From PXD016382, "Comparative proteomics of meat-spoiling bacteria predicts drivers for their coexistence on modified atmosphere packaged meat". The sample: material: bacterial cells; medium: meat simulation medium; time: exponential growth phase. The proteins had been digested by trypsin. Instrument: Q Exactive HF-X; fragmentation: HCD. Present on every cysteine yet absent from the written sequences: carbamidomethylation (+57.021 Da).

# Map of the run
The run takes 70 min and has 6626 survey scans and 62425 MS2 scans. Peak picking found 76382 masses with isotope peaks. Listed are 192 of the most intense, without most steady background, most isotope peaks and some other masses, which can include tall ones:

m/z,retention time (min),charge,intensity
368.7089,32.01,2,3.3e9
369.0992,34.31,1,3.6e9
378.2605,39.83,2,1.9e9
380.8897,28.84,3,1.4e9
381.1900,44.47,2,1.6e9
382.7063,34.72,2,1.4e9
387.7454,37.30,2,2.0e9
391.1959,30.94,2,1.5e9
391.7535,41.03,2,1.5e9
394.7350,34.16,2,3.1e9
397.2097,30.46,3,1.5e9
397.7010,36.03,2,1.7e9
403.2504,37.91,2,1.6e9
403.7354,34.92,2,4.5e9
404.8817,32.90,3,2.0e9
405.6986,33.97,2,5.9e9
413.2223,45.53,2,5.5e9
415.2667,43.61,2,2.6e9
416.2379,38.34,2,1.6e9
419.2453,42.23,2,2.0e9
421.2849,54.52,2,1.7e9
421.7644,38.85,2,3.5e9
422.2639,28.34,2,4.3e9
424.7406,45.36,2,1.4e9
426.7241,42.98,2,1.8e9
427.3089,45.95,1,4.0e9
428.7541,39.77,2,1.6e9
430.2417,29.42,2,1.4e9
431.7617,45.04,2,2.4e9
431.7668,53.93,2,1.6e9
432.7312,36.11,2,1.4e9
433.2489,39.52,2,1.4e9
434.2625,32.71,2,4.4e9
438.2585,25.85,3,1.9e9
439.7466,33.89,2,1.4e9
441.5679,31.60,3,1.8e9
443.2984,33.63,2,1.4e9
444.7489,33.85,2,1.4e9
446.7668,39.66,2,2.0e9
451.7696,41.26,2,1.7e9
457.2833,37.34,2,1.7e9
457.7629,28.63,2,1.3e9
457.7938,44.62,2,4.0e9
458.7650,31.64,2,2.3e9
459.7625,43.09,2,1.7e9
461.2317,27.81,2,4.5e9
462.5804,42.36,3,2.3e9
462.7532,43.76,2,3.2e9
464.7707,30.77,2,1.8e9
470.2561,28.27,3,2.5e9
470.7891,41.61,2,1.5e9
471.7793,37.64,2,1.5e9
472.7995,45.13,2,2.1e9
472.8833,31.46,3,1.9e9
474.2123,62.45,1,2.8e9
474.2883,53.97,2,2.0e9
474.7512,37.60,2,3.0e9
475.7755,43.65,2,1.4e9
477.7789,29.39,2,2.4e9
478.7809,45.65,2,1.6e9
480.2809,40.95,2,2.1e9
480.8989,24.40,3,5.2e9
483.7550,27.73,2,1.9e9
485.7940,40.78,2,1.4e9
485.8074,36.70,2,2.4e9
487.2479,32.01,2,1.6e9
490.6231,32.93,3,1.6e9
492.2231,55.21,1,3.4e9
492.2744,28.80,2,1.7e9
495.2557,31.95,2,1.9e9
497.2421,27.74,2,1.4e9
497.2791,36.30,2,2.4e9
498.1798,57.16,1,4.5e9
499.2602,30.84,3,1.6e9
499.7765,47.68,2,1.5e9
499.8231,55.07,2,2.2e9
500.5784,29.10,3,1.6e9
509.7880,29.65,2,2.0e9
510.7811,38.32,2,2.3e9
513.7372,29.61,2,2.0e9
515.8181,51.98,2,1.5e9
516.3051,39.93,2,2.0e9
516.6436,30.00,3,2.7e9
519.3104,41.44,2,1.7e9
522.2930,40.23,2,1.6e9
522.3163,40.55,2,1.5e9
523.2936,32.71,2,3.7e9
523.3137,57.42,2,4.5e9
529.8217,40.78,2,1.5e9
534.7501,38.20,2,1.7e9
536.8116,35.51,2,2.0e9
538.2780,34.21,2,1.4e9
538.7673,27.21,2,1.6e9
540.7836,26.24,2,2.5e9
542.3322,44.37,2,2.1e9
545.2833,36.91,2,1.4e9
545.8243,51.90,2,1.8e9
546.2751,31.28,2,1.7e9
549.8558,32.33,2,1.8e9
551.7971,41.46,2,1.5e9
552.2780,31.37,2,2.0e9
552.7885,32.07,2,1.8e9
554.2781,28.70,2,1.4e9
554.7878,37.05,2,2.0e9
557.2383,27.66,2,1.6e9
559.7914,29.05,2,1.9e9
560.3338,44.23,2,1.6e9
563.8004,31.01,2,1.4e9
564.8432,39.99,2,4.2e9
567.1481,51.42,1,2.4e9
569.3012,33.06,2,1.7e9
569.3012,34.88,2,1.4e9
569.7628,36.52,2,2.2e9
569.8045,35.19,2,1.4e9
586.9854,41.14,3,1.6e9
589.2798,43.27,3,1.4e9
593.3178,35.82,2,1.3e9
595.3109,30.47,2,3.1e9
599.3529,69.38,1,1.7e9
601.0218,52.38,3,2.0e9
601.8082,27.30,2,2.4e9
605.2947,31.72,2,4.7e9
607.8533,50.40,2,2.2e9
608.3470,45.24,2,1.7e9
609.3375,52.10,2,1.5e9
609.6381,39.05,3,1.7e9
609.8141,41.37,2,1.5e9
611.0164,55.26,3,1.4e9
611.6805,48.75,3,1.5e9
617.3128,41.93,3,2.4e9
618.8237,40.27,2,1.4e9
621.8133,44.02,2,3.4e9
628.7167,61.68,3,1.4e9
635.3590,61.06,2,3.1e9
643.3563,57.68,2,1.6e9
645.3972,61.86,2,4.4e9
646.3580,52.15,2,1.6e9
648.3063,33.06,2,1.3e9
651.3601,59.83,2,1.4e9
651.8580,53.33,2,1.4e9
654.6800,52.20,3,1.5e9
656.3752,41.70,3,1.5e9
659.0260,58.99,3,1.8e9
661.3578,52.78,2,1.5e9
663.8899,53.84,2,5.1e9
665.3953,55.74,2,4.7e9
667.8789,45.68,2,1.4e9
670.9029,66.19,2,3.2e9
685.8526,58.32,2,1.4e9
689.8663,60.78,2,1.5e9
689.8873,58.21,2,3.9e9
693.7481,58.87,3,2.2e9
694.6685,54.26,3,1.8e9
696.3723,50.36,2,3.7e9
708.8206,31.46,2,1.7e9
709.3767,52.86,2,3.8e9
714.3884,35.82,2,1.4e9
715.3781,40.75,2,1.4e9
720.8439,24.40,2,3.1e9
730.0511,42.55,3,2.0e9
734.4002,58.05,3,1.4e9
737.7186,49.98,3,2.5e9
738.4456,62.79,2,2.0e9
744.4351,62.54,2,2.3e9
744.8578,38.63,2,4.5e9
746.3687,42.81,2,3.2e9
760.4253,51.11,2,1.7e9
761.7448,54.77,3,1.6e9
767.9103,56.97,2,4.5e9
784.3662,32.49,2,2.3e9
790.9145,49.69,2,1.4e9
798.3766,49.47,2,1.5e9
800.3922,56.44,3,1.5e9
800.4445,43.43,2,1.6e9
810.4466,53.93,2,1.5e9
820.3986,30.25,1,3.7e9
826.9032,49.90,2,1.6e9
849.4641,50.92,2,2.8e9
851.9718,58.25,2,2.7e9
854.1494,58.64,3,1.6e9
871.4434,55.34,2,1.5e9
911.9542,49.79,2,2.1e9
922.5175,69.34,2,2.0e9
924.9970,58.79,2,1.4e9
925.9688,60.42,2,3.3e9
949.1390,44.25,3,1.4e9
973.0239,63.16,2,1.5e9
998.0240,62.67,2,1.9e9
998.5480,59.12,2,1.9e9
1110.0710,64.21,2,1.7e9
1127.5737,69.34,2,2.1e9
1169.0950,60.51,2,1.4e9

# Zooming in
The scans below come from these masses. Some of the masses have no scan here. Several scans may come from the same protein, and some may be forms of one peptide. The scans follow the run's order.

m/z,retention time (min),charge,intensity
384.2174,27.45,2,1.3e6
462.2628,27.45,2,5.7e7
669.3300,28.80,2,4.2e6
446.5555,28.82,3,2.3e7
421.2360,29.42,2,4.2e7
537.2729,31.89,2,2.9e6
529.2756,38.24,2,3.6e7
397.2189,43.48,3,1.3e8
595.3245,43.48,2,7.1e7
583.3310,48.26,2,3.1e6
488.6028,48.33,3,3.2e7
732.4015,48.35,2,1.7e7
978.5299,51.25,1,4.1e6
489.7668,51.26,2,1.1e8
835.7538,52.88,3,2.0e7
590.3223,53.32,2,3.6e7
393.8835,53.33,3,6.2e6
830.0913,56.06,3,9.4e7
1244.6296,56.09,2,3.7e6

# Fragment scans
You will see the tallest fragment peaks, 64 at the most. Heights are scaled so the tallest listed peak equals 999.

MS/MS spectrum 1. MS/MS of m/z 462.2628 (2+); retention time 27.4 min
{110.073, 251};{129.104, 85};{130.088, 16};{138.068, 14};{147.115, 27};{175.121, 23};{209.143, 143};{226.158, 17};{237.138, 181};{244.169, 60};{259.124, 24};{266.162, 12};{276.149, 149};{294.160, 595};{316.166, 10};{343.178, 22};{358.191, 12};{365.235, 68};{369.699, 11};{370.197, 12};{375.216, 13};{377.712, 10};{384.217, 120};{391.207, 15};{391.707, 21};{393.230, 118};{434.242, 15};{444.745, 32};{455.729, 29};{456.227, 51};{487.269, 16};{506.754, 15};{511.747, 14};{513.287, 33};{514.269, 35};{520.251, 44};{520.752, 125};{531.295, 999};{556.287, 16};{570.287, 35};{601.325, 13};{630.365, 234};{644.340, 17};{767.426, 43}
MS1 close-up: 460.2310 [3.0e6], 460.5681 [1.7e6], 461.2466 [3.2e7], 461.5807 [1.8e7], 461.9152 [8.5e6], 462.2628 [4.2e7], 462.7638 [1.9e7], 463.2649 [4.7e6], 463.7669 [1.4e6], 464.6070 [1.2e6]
Peak identities: 175.121 [y1 +R], 434.242 [y4 +TTG], 531.295 [y5 +P], 630.365 [y6 +V], 767.426 [y7 +H], 384.217 [y7^2], 294.160 [b3 +GVH], 393.230 [b4 +V], 316.166 [y3-NH3], 513.287 [y5-H2O], 514.269 [y5-NH3], 276.149 [b3-H2O], 375.216 [b4-H2O], 129.104 [a2], 266.162 [a3], 365.235 [a4], 209.143 [internal-VH-CO], 237.138 [internal-VH], 110.073 [Imm-H]
Rank 1: GVHVPTTGR, probability 0.99
Protein: Threonine--tRNA ligase (thrS, A0AAW9KAG6)

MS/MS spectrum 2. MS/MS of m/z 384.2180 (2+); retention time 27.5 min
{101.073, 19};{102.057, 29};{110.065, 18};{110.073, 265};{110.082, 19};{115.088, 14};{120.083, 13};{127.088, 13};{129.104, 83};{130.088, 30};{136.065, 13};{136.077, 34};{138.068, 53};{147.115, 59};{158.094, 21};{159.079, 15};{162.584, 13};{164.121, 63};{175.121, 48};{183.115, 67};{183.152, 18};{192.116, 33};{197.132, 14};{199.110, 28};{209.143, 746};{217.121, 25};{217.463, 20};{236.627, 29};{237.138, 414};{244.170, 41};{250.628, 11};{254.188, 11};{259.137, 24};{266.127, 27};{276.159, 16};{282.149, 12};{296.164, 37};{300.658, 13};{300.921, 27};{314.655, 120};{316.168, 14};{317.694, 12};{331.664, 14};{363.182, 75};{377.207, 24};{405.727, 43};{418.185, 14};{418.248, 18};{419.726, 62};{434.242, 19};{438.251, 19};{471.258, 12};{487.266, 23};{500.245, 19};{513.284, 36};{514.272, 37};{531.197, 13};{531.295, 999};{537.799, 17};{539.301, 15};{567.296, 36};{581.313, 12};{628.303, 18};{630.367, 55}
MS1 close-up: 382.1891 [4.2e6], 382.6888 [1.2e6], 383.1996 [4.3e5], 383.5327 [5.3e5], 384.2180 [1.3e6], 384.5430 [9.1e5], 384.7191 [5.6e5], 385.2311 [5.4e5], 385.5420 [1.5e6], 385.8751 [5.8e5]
Against scan 1, this peptide measures about 156.09 Da lighter. The two peak together, so the shorter may have broken off the longer in the ion source. The peaks in common include scan 1's y1, y4, y5 and y6. Shifted by that mass: that scan's b4 to 237.138 (b2 here).
Peak identities: 175.121 [y1 +R], 434.242 [y4 +TTG], 531.295 [y5 +P], 630.367 [y6 +V], 237.138 [b2 +HV], 158.094 [y1-NH3], 316.168 [y3-NH3], 513.284 [y5-H2O], 514.272 [y5-NH3], 209.143 [a2], 159.079 [internal-TG], 197.132 [internal-VP], 199.110 [internal-PT], 110.073 [Imm-H]
Rank 1: HVPTTGR, probability 0.95
Protein: Threonine--tRNA ligase (thrS, A0AAW9KAG6)

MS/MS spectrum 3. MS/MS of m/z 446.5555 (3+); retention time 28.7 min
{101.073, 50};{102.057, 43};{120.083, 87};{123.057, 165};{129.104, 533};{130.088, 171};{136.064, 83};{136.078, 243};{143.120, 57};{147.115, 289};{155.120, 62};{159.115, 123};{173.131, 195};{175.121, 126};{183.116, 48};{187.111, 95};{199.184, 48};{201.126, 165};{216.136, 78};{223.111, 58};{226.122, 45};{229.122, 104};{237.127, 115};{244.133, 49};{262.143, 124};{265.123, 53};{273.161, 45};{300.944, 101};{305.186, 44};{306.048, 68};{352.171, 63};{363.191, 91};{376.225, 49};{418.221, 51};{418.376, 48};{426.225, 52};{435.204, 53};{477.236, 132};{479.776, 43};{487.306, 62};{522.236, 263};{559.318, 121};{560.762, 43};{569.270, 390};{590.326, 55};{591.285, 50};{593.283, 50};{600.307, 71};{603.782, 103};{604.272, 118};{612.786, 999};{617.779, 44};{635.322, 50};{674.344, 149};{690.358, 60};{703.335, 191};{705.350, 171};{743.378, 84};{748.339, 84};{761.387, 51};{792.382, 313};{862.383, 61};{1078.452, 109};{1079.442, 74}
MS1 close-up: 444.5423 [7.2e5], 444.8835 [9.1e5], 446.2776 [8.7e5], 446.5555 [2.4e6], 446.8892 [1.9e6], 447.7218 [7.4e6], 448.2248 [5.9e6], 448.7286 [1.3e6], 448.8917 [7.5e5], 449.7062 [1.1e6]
Peak identities: 147.115 [y1 +K], 262.143 [y2 +D], 363.191 [y3 +T], 477.236 [y4 +N], 703.335 [y6 +PE], 352.171 [y6^2], 569.270 [y9^2 +YRD], 612.786 [y10^2 +S], 201.126 [b2 +LS], 635.322 [b5 +YRD], 129.104 [y1-H2O], 130.088 [y1-NH3], 244.133 [y2-H2O], 560.762 [y9-NH3^2], 603.782 [y10-H2O^2], 604.272 [y10-NH3^2], 183.116 [b2-H2O], 173.131 [a2], 435.204 [internal-YRD], 522.236 [internal-SYRD], 102.057 [Imm-E], 136.078 [Imm-Y]
Rank 1: LSYRDPENTDK, probability 0.99
Protein: Threonine--tRNA ligase (thrS, A0AAW9KAG6)

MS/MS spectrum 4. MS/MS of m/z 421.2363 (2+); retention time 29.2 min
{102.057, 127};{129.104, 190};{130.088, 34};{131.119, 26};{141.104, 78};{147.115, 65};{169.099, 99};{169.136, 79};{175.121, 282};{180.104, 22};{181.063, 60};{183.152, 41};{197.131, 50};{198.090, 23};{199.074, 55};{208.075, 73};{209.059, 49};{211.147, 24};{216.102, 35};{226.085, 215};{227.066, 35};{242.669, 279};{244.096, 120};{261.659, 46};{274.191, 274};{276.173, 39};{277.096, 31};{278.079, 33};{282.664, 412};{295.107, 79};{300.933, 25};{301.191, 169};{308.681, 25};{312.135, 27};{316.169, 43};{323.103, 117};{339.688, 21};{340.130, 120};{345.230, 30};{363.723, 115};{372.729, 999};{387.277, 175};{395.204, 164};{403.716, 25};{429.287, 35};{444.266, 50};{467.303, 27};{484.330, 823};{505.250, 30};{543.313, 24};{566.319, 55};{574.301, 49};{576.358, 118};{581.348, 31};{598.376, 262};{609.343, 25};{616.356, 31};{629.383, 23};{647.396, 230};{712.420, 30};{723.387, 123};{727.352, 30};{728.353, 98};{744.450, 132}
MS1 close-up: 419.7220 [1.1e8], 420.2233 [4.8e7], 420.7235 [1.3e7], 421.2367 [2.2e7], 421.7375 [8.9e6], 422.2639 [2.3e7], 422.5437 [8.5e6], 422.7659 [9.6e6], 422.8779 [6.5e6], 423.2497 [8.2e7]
Peak identities: 175.121 [y1 +R], 274.191 [y2 +V], 387.277 [y3 +I], 484.330 [y4 +P], 242.669 [y4^2], 598.376 [y5 +N], 712.420 [y6 +N], 244.096 [b2 +EN], 467.303 [y4-NH3], 581.348 [y5-NH3], 226.085 [b2-H2O], 227.066 [b2-NH3], 340.130 [b3-H2O], 102.057 [a1], 216.102 [a2]
Rank 1: ENNPIVR, probability 0.99
Protein: Threonine--tRNA ligase (thrS, A0AAW9KAG6)

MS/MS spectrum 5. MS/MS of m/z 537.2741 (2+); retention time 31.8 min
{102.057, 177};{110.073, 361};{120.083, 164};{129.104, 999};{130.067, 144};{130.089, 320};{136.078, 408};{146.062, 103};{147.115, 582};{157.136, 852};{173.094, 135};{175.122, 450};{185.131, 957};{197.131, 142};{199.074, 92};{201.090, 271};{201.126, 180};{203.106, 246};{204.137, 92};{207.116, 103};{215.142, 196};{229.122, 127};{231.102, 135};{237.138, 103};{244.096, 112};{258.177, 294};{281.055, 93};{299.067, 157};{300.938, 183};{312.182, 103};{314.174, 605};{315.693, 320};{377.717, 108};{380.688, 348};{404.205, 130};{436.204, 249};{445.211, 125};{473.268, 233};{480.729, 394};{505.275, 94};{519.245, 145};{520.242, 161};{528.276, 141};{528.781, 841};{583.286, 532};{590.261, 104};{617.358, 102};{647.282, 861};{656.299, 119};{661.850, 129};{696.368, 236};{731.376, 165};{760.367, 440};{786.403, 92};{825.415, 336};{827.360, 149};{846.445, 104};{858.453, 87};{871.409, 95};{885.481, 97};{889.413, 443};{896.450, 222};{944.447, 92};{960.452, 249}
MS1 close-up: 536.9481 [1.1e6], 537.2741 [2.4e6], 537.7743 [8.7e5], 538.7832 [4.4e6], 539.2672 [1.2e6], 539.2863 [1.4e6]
Peak identities: 175.122 [y1 +R], 312.182 [y2 +H], 590.261 [y4 +MM[Oxidation]], 647.282 [y5 +G], 760.367 [y6 +L], 380.688 [y6^2], 889.413 [y7 +E], 445.211 [y7^2], 960.452 [y8 +A], 480.729 [y8^2], 185.131 [b2 +IA], 314.174 [b3 +E], 583.286 [y5-CH4SO], 696.368 [y6-CH4SO], 825.415 [y7-CH4SO], 871.409 [y7-H2O], 436.204 [y7-H2O^2], 896.450 [y8-CH4SO], 157.136 [a2], 505.275 [p-CH4SO^2], 102.057 [Imm-E], 110.073 [Imm-H]
Rank 1: IAELGMM[Oxidation]HR, probability 0.55; else IAELGM[Oxidation]MHR, probability 0.40
The doubt is over which residue is modified.
Protein: Threonine--tRNA ligase (thrS, A0AAW9KAG6)

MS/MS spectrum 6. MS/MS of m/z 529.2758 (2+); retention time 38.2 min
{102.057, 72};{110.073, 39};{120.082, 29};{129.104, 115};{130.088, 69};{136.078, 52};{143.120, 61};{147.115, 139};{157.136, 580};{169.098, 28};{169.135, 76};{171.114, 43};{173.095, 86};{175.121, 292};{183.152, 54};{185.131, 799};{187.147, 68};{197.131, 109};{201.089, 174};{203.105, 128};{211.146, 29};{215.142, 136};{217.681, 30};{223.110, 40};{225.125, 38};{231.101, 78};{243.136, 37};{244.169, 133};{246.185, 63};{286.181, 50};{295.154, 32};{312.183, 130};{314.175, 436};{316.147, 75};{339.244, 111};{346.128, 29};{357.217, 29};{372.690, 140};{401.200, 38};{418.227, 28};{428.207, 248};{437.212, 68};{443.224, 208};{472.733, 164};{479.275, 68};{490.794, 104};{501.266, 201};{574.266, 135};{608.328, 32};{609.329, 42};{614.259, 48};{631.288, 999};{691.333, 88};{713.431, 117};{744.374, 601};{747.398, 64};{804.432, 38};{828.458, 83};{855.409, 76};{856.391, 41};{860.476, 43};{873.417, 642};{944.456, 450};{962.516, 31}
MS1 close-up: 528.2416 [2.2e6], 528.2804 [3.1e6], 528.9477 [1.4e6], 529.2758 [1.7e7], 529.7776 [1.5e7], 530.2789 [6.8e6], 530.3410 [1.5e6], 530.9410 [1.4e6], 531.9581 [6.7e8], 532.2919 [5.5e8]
Peak identities: 175.121 [y1 +R], 312.183 [y2 +H], 443.224 [y3 +M], 574.266 [y4 +M], 631.288 [y5 +G], 316.147 [y5^2], 744.374 [y6 +L], 372.690 [y6^2], 873.417 [y7 +E], 437.212 [y7^2], 944.456 [y8 +A], 472.733 [y8^2], 185.131 [b2 +IA], 314.175 [b3 +E], 295.154 [y2-NH3], 614.259 [y5-NH3], 855.409 [y7-H2O], 856.391 [y7-NH3], 428.207 [y7-H2O^2], 157.136 [a2], 286.181 [a3], 143.120 [internal-LG-CO], 171.114 [internal-LG], 173.095 [internal-AE-CO], 201.089 [internal-AE], 215.142 [internal-EL-CO], 225.125 [internal-EL-H2O], 243.136 [internal-EL], 102.057 [Imm-E], 110.073 [Imm-H]
Rank 1: IAELGMMHR, probability 0.99
Protein: Threonine--tRNA ligase (thrS, A0AAW9KAG6)

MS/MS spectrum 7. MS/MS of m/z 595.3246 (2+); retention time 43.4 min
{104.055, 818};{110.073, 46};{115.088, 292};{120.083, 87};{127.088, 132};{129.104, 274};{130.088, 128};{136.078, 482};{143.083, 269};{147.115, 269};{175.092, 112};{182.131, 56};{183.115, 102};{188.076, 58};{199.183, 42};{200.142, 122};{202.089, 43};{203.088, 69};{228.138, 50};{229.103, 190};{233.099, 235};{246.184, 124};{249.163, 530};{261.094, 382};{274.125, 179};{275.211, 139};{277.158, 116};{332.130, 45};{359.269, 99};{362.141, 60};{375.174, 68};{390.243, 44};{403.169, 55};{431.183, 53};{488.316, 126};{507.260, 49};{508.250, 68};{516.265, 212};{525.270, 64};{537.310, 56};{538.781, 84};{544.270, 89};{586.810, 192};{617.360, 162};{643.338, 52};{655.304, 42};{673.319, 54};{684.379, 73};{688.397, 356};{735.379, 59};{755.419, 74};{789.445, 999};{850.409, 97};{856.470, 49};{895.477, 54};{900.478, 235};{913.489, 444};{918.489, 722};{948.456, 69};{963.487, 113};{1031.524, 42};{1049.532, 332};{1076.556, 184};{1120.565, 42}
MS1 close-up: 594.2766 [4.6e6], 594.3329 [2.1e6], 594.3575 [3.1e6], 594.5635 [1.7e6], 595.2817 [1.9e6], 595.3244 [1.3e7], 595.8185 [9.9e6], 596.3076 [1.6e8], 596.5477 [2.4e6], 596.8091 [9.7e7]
Peak identities: 147.115 [y1 +K], 275.211 [y2 +K], 390.243 [y3 +D], 537.310 [y4 +F], 684.379 [y5 +F], 755.419 [y6 +A], 856.470 [y7 +T], 913.489 [y8 +G], 1076.556 [y9 +Y], 538.781 [y9^2], 277.158 [b2 +IY], 129.104 [y1-H2O], 130.088 [y1-NH3], 895.477 [y8-H2O], 249.163 [a2], 586.810 [p-NH3^2], 120.083 [Imm-F], 136.078 [Imm-Y]
Rank 1: IYGTAFFDKK, probability 0.99
Protein: Threonine--tRNA ligase (thrS, A0AAW9KAG6)
Probably mixed in: AAMETAEELVK [z=2] - 143.083 [b2], 246.184 [y2], 274.125 [b3], 359.269 [y3], 403.169 [b4], 488.316 [y4], 617.360 [y5], 688.397 [y6], 789.445 [y7], 918.489 [y8], 1049.532 [y9], 1120.565 [y10]

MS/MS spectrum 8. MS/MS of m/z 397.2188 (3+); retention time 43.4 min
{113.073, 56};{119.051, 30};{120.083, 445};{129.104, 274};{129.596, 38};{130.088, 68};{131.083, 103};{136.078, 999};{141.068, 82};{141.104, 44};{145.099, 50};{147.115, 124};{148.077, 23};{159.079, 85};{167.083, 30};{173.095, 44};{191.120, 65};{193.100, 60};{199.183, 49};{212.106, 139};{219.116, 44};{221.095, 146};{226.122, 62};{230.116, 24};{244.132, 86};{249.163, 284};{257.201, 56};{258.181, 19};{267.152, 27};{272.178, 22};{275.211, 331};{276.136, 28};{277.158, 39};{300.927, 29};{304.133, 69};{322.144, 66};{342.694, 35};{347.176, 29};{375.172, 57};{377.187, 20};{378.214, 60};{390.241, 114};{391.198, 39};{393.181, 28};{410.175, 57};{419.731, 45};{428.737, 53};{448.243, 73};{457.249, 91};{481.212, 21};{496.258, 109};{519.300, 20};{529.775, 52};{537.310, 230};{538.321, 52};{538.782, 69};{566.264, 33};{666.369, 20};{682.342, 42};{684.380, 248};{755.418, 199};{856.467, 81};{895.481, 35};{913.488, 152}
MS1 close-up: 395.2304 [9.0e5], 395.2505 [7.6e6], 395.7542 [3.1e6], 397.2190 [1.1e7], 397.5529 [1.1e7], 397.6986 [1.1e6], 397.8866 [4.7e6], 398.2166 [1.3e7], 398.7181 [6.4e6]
The same neutral mass as scan 7, at another charge and at about the same time. The peaks in common include that scan's y2, y3, y4, y5, y6, y7, y8 and y9^2.
Peak identities: 147.115 [y1 +K], 275.211 [y2 +K], 390.241 [y3 +D], 537.310 [y4 +F], 684.380 [y5 +F], 342.694 [y5^2], 755.418 [y6 +A], 378.214 [y6^2], 856.467 [y7 +T], 428.737 [y7^2], 913.488 [y8 +G], 457.249 [y8^2], 538.782 [y9^2 +Y], 277.158 [b2 +IY], 129.104 [y1-H2O], 130.088 [y1-NH3], 257.201 [y2-H2O], 258.181 [y2-NH3], 129.596 [y2-NH3^2], 519.300 [y4-H2O], 666.369 [y5-H2O], 419.731 [y7-H2O^2], 895.481 [y8-H2O], 448.243 [y8-H2O^2], 529.775 [y9-H2O^2], 249.163 [a2], 131.083 [internal-GT-CO], 141.068 [internal-GT-H2O], 145.099 [internal-TA-CO], 159.079 [internal-GT], 173.095 [internal-TA], 191.120 [internal-AF-CO], 193.100 [internal-YG-CO], 212.106 [internal-GTA-H2O], 219.116 [internal-AF], 221.095 [internal-YG], 230.116 [internal-GTA], 244.132 [internal-DK], 304.133 [internal-YGT-H2O], 322.144 [internal-YGT], 377.187 [internal-GTAF], 393.181 [internal-YGTA], 410.175 [internal-FFD], 481.212 [internal-AFFD], 120.083 [Imm-F], 136.078 [Imm-Y]
Rank 1: IYGTAFFDKK, probability 0.99
Protein: Threonine--tRNA ligase (thrS, A0AAW9KAG6)

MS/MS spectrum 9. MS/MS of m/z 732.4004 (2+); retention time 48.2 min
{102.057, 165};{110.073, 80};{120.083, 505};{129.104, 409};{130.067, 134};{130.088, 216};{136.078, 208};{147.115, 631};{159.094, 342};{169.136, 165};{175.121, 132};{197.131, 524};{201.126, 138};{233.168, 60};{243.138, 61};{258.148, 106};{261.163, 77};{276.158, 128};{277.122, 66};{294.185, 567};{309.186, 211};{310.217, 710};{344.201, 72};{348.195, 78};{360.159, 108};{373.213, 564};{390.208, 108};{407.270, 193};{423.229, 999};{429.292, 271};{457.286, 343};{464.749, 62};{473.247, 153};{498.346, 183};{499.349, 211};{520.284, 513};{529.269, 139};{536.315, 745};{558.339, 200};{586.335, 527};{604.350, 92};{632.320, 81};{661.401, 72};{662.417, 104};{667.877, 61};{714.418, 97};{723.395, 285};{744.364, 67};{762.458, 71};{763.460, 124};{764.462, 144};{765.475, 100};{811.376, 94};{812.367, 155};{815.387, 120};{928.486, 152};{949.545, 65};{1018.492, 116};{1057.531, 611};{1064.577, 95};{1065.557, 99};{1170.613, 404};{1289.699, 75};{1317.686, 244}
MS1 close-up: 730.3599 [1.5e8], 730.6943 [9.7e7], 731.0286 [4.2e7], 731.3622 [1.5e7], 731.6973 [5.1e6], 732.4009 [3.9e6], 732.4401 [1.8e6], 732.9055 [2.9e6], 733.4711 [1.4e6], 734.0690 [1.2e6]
Peak identities: 147.115 [y1 +K], 294.185 [y2 +F], 407.270 [y3 +L], 536.315 [y4 +E], 667.877 [y11^2], 744.364 [b6], 928.486 [b8 +AL], 464.749 [b8^2], 1057.531 [b9 +E], 529.269 [b9^2], 1170.613 [b10 +L], 1317.686 [b11 +F], 129.104 [y1-H2O], 130.088 [y1-NH3], 102.057 [a1], 201.126 [a2], 1289.699 [a11], 723.395 [p-H2O^2], 390.208 [internal-ELF], 120.083 [Imm-F]
Rank 1: EVTREEALELFK, probability 0.99
Protein: Threonine--tRNA ligase (thrS, A0AAW9KAG6)

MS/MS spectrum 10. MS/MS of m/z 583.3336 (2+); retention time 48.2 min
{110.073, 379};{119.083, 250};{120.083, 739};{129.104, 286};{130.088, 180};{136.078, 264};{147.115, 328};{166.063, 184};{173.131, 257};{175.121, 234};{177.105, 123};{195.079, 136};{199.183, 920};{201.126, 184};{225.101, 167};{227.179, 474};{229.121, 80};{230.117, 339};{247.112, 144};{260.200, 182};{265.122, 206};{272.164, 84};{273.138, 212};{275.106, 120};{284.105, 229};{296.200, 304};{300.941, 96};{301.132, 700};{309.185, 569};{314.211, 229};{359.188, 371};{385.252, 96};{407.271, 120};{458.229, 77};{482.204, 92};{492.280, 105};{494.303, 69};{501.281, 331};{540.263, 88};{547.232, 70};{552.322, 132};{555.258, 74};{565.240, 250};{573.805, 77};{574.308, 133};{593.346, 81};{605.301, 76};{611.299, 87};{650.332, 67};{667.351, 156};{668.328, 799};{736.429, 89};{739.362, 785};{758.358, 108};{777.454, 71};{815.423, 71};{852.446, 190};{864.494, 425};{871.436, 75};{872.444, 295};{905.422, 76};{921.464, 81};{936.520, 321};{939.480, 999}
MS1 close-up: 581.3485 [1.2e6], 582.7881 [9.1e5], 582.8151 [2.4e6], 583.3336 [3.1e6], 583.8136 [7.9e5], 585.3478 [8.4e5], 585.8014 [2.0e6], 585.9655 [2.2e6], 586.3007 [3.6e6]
Peak identities: 175.121 [y1 +R], 540.263 [y3 +YW[Oxidation]], 611.299 [y4 +A], 668.328 [y5 +G], 739.362 [y6 +A], 852.446 [y7 +L], 939.480 [y8 +S], 227.179 [b2 +LL], 314.211 [b3 +S], 359.188 [y2-H2O], 921.464 [y8-H2O], 296.200 [b3-H2O], 199.183 [a2], 272.164 [internal-SLA], 385.252 [internal-LSLA], 136.078 [Imm-Y]
Rank 1: LLSLAGAYW[Oxidation]R, probability 0.75
Protein: Threonine--tRNA ligase (thrS, A0AAW9KAG6), if the peptide is right

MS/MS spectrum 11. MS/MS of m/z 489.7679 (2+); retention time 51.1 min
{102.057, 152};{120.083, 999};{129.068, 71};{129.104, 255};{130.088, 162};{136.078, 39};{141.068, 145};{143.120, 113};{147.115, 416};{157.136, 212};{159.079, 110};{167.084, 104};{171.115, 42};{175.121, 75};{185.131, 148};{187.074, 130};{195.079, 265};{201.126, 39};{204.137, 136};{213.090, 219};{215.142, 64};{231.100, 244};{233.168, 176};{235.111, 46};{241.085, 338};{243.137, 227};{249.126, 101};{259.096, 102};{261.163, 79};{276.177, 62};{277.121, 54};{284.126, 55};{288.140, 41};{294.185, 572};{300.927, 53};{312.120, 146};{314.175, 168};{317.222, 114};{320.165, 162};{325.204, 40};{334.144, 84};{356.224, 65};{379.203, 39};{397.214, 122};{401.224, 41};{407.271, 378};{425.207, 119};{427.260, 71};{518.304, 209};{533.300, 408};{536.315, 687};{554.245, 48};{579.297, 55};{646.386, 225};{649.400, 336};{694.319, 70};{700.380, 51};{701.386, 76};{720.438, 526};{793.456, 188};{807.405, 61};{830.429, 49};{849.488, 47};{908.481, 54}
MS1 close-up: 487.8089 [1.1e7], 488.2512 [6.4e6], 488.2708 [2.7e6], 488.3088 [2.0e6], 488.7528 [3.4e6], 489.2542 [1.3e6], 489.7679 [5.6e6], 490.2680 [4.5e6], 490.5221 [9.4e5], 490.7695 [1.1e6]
Against scan 9, this peptide measures about 485.26 Da lighter. Recurring here: scan 9's y1, y2, y3 and y4. Moved by the same mass: scan 9's b6 to 259.096 (b2 here).
Peak identities: 147.115 [y1 +K], 294.185 [y2 +F], 407.271 [y3 +L], 536.315 [y4 +E], 649.400 [y5 +L], 325.204 [y5^2], 720.438 [y6 +A], 849.488 [y7 +E], 259.096 [b2 +EE], 129.104 [y1-H2O], 130.088 [y1-NH3], 518.304 [y4-H2O], 241.085 [b2-H2O], 312.120 [b3-H2O], 425.207 [b4-H2O], 102.057 [a1], 231.100 [a2], 157.136 [internal-AL-CO], 185.131 [internal-AL], 215.142 [internal-LE-CO], 233.168 [internal-LF-CO], 243.137 [internal-LE], 261.163 [internal-LF], 314.175 [internal-EAL], 356.224 [internal-LEL], 427.260 [internal-ALEL], 120.083 [Imm-F]
Rank 1: EEALELFK, probability 0.99
Protein: Threonine--tRNA ligase (thrS, A0AAW9KAG6)

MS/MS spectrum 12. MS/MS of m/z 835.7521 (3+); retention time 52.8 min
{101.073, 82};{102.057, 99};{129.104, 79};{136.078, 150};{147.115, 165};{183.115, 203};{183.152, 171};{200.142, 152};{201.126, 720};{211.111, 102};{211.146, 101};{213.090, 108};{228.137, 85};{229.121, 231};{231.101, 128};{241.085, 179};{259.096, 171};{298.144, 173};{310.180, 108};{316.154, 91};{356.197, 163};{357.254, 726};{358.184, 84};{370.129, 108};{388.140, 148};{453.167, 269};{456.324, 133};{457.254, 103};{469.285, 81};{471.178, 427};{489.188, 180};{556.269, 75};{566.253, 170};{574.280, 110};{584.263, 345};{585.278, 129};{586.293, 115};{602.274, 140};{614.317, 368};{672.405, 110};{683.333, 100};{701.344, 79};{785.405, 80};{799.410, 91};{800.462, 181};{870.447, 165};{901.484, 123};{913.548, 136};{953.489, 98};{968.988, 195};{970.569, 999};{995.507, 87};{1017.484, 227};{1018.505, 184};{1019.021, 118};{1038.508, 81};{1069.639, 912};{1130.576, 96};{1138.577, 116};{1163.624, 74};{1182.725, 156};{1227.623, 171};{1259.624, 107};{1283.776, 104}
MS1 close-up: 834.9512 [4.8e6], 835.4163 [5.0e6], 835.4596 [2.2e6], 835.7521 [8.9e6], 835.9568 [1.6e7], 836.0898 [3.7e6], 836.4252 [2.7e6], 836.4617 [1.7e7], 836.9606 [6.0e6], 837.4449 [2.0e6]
Peak identities: 147.115 [y1 +K], 310.180 [y2 +Y], 457.254 [y3 +F], 586.293 [y4 +E], 799.410 [y6 +NV], 870.447 [y7 +A], 1017.484 [y8 +M[Oxidation]], 1130.576 [y9 +I], 1227.623 [y10 +P], 614.317 [y10^2], 1038.508 [y17^2], 1138.577 [y19^2 +SL], 229.121 [b2 +EV], 316.154 [b3 +S], 129.104 [y1-H2O], 953.489 [y8-CH4SO], 1163.624 [y10-CH4SO], 211.111 [b2-H2O], 298.144 [b3-H2O], 995.507 [b9-H2O], 1259.624 [b11-H2O], 102.057 [a1], 201.126 [a2], 358.184 [internal-PIM[Oxidation]], 101.073 [Imm-Q], 136.078 [Imm-Y]
Rank 1: EVSLGYQHVYTPIM[Oxidation]ANVEFYK as its M+1 isotope, probability 0.99
Protein: Threonine--tRNA ligase (thrS, A0AAW9KAG6)

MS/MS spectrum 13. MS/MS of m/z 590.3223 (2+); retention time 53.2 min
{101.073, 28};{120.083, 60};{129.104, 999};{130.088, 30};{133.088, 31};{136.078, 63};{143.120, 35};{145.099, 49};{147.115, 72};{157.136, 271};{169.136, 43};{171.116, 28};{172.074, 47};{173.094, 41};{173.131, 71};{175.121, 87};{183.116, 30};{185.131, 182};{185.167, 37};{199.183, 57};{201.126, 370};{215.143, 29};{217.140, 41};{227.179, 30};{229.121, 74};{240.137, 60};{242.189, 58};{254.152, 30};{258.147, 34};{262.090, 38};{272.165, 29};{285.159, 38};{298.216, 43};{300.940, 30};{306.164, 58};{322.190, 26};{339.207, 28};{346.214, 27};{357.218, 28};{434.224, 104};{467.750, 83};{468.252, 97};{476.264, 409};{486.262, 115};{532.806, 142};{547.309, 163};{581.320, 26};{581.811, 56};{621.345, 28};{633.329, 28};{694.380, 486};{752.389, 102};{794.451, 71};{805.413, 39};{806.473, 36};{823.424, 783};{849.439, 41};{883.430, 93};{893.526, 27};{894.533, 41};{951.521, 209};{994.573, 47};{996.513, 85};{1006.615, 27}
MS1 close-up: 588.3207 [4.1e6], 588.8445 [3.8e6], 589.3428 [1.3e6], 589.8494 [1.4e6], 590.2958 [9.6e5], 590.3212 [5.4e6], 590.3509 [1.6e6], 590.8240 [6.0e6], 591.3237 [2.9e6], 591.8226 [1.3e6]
Peak identities: 175.121 [y1 +R], 306.164 [y2 +M], 434.224 [y3 +Q], 547.309 [y4 +L], 694.380 [y5 +F], 823.424 [y6 +E], 951.521 [y7 +K], 476.264 [y7^2], 532.806 [y8^2 +L], 229.121 [b2 +DL], 357.218 [b3 +K], 486.262 [b4 +E], 633.329 [b5 +F], 805.413 [y6-H2O], 467.750 [y7-NH3^2], 339.207 [b3-H2O], 468.252 [b4-H2O], 201.126 [a2], 581.320 [p-H2O^2], 581.811 [p-NH3^2], 240.137 [internal-KE-H2O], 242.189 [internal-LK], 258.147 [internal-KE], 101.073 [Imm-Q], 120.083 [Imm-F]
Rank 1: DLKEFLQMR, probability 0.99
Protein: Threonine--tRNA ligase (thrS, A0AAW9KAG6)

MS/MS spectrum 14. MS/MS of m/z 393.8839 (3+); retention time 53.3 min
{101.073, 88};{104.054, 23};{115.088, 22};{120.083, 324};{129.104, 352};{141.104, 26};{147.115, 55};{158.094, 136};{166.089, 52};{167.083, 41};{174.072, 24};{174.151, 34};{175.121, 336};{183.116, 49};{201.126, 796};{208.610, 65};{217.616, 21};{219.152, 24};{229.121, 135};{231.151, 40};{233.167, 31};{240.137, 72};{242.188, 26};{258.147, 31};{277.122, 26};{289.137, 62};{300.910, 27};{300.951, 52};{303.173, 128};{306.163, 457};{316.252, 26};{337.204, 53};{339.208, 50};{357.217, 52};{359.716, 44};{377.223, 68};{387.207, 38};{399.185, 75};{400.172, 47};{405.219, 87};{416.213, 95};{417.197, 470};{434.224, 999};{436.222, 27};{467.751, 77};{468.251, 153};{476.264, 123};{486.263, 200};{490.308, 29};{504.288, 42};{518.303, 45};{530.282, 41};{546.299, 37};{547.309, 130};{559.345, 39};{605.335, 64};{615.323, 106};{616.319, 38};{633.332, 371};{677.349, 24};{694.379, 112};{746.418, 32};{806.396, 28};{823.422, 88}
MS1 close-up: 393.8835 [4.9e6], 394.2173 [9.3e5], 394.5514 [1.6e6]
Same neutral mass as scan 13, at another charge and at about the same time. Shared peaks include that scan's b5, y1, y2, y3, y4, y5, y6 and y7^2.
Peak identities: 175.121 [y1 +R], 306.163 [y2 +M], 434.224 [y3 +Q], 217.616 [y3^2], 547.309 [y4 +L], 694.379 [y5 +F], 823.422 [y6 +E], 476.264 [y7^2 +K], 229.121 [b2 +DL], 357.217 [b3 +K], 486.263 [b4 +E], 633.332 [b5 +F], 746.418 [b6 +L], 158.094 [y1-NH3], 289.137 [y2-NH3], 416.213 [y3-H2O], 417.197 [y3-NH3], 530.282 [y4-NH3], 677.349 [y5-NH3], 806.396 [y6-NH3], 467.751 [y7-NH3^2], 339.208 [b3-H2O], 468.251 [b4-H2O], 615.323 [b5-H2O], 201.126 [a2], 605.335 [a5], 240.137 [internal-KE-H2O], 242.188 [internal-LK], 258.147 [internal-KE], 277.122 [internal-EF], 387.207 [internal-KEF-H2O], 405.219 [internal-KEF], 518.303 [internal-LKEF], 101.073 [Imm-Q], 104.054 [Imm-M], 120.083 [Imm-F]
Rank 1: DLKEFLQMR, probability 0.99
Protein: Threonine--tRNA ligase (thrS, A0AAW9KAG6)

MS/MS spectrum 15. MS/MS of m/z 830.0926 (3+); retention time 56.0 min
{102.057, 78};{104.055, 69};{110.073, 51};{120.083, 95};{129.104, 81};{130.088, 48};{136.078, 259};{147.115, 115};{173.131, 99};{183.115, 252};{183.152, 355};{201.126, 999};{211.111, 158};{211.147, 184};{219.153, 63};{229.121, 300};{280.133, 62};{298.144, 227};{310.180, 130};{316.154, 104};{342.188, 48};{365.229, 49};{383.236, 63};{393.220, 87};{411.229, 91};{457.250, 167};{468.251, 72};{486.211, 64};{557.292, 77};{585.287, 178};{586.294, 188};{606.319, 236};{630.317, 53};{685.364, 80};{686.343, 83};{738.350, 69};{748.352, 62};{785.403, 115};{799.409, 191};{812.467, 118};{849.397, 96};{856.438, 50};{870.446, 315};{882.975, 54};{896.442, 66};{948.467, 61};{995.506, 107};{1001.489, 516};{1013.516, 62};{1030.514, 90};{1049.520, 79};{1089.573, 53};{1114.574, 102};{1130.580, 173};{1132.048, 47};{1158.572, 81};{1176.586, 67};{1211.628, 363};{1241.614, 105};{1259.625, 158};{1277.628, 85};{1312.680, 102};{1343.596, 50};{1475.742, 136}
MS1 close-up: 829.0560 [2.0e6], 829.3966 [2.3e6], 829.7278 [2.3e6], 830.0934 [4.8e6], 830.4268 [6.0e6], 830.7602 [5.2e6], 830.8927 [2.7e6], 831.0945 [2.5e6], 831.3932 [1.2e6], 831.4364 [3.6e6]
Peak identities: 147.115 [y1 +K], 310.180 [y2 +Y], 457.250 [y3 +F], 586.294 [y4 +E], 685.364 [y5 +V], 799.409 [y6 +N], 870.446 [y7 +A], 1001.489 [y8 +M], 1114.574 [y9 +I], 1211.628 [y10 +P], 606.319 [y10^2], 1312.680 [y11 +T], 1475.742 [y12 +Y], 856.438 [y14^2 +HV], 1030.514 [y17^2 +GYQ], 1130.580 [y19^2 +SL], 229.121 [b2 +EV], 316.154 [b3 +S], 1013.516 [b9], 1176.586 [b10 +Y], 1277.628 [b11 +T], 129.104 [y1-H2O], 130.088 [y1-NH3], 211.111 [b2-H2O], 298.144 [b3-H2O], 411.229 [b4-H2O], 468.251 [b5-H2O], 896.442 [b8-H2O], 995.506 [b9-H2O], 1158.572 [b10-H2O], 1259.625 [b11-H2O], 630.317 [b11-H2O^2], 102.057 [a1], 201.126 [a2], 183.152 [internal-PI-CO], 211.147 [internal-PI], 342.188 [internal-PIM], 104.055 [Imm-M], 110.073 [Imm-H], 120.083 [Imm-F], 136.078 [Imm-Y]
Rank 1: EVSLGYQHVYTPIMANVEFYK, probability 0.99
Protein: Threonine--tRNA ligase (thrS, A0AAW9KAG6)

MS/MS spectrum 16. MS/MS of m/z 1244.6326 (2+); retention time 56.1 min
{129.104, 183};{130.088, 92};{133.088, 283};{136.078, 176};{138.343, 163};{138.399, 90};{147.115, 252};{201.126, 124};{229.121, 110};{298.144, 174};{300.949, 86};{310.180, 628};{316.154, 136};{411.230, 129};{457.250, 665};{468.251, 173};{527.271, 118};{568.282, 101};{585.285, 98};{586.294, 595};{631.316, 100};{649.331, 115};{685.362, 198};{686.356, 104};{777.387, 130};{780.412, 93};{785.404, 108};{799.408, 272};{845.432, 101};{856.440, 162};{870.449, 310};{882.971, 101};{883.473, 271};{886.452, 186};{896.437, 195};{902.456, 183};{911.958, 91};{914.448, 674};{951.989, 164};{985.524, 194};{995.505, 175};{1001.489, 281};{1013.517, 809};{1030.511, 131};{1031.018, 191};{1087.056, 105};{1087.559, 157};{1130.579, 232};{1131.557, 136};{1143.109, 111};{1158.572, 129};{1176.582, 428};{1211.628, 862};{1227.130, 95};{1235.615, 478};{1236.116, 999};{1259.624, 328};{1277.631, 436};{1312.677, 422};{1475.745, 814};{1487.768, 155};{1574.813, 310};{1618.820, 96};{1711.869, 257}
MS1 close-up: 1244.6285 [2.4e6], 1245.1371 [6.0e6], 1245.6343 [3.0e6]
Same neutral mass as scan 15, in a different charge state and at about the same time. The peaks in common include scan 15's y7, y8, y10, y11, y12, y14^2, y17^2 and y19^2.
Peak identities: 147.115 [y1 +K], 310.180 [y2 +Y], 457.250 [y3 +F], 586.294 [y4 +E], 685.362 [y5 +V], 799.408 [y6 +N], 870.449 [y7 +A], 1001.489 [y8 +M], 1211.628 [y10 +PI], 1312.677 [y11 +T], 1475.745 [y12 +Y], 1574.813 [y13 +V], 1711.869 [y14 +H], 856.440 [y14^2], 1030.511 [y17^2 +GYQ], 1087.056 [y18^2 +L], 1130.579 [y19^2 +S], 229.121 [b2 +EV], 316.154 [b3 +S], 649.331 [b6 +LGY], 777.387 [b7 +Q], 914.448 [b8 +H], 1013.517 [b9 +V], 1176.582 [b10 +Y], 1277.631 [b11 +T], 1487.768 [b13 +PI], 1618.820 [b14 +M], 845.432 [b15^2 +A], 902.456 [b16^2 +N], 951.989 [b17^2 +V], 129.104 [y1-H2O], 130.088 [y1-NH3], 568.282 [y4-H2O], 911.958 [y15-NH3^2], 298.144 [b3-H2O], 411.230 [b4-H2O], 468.251 [b5-H2O], 631.316 [b6-H2O], 896.437 [b8-H2O], 995.505 [b9-H2O], 1158.572 [b10-H2O], 1259.624 [b11-H2O], 201.126 [a2], 886.452 [a8], 985.524 [a9], 1235.615 [p-H2O^2], 1236.116 [p-NH3^2], 527.271 [internal-PIMAN], 136.078 [Imm-Y], 1031.018 [y17^2 isotope], 1087.559 [y18^2 isotope]
Rank 1: EVSLGYQHVYTPIMANVEFYK, probability 0.99
Protein: Threonine--tRNA ligase (thrS, A0AAW9KAG6)

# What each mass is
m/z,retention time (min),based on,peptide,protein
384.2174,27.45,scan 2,HVPTTGR,thrS
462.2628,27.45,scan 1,GVHVPTTGR,thrS
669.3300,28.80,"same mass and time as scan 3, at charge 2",LSYRDPENTDK,thrS
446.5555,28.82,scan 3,LSYRDPENTDK,thrS
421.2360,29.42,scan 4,ENNPIVR,thrS
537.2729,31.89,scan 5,IAELGMM[Oxidation]HR (site uncertain),thrS
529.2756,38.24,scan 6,IAELGMMHR,thrS
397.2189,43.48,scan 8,IYGTAFFDKK,thrS
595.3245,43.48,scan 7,IYGTAFFDKK,thrS
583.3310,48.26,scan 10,LLSLAGAYW[Oxidation]R (uncertain),"thrS, if the peptide is right"
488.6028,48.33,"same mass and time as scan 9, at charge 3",EVTREEALELFK,thrS
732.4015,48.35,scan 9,EVTREEALELFK,thrS
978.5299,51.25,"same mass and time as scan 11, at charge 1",EEALELFK,thrS
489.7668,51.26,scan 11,EEALELFK,thrS
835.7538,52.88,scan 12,EVSLGYQHVYTPIM[Oxidation]ANVEFYK as its M+1 isotope,thrS
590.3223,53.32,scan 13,DLKEFLQMR,thrS
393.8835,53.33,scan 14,DLKEFLQMR,thrS
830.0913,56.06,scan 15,EVSLGYQHVYTPIMANVEFYK,thrS
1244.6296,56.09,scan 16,EVSLGYQHVYTPIMANVEFYK,thrS

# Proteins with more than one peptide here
- Scans 1, 2, 3, 4, 5, 6, 7, 8, 9, 11, 12, 13, 14, 15 and 16: 10 peptides of Threonine--tRNA ligase (thrS, A0AAW9KAG6). These scans cover residues 132-138, 140-151, 183-191, 217-235, 285-305, 357-365 and 422-432 of its 645 residues. Scan 10 may belong here too.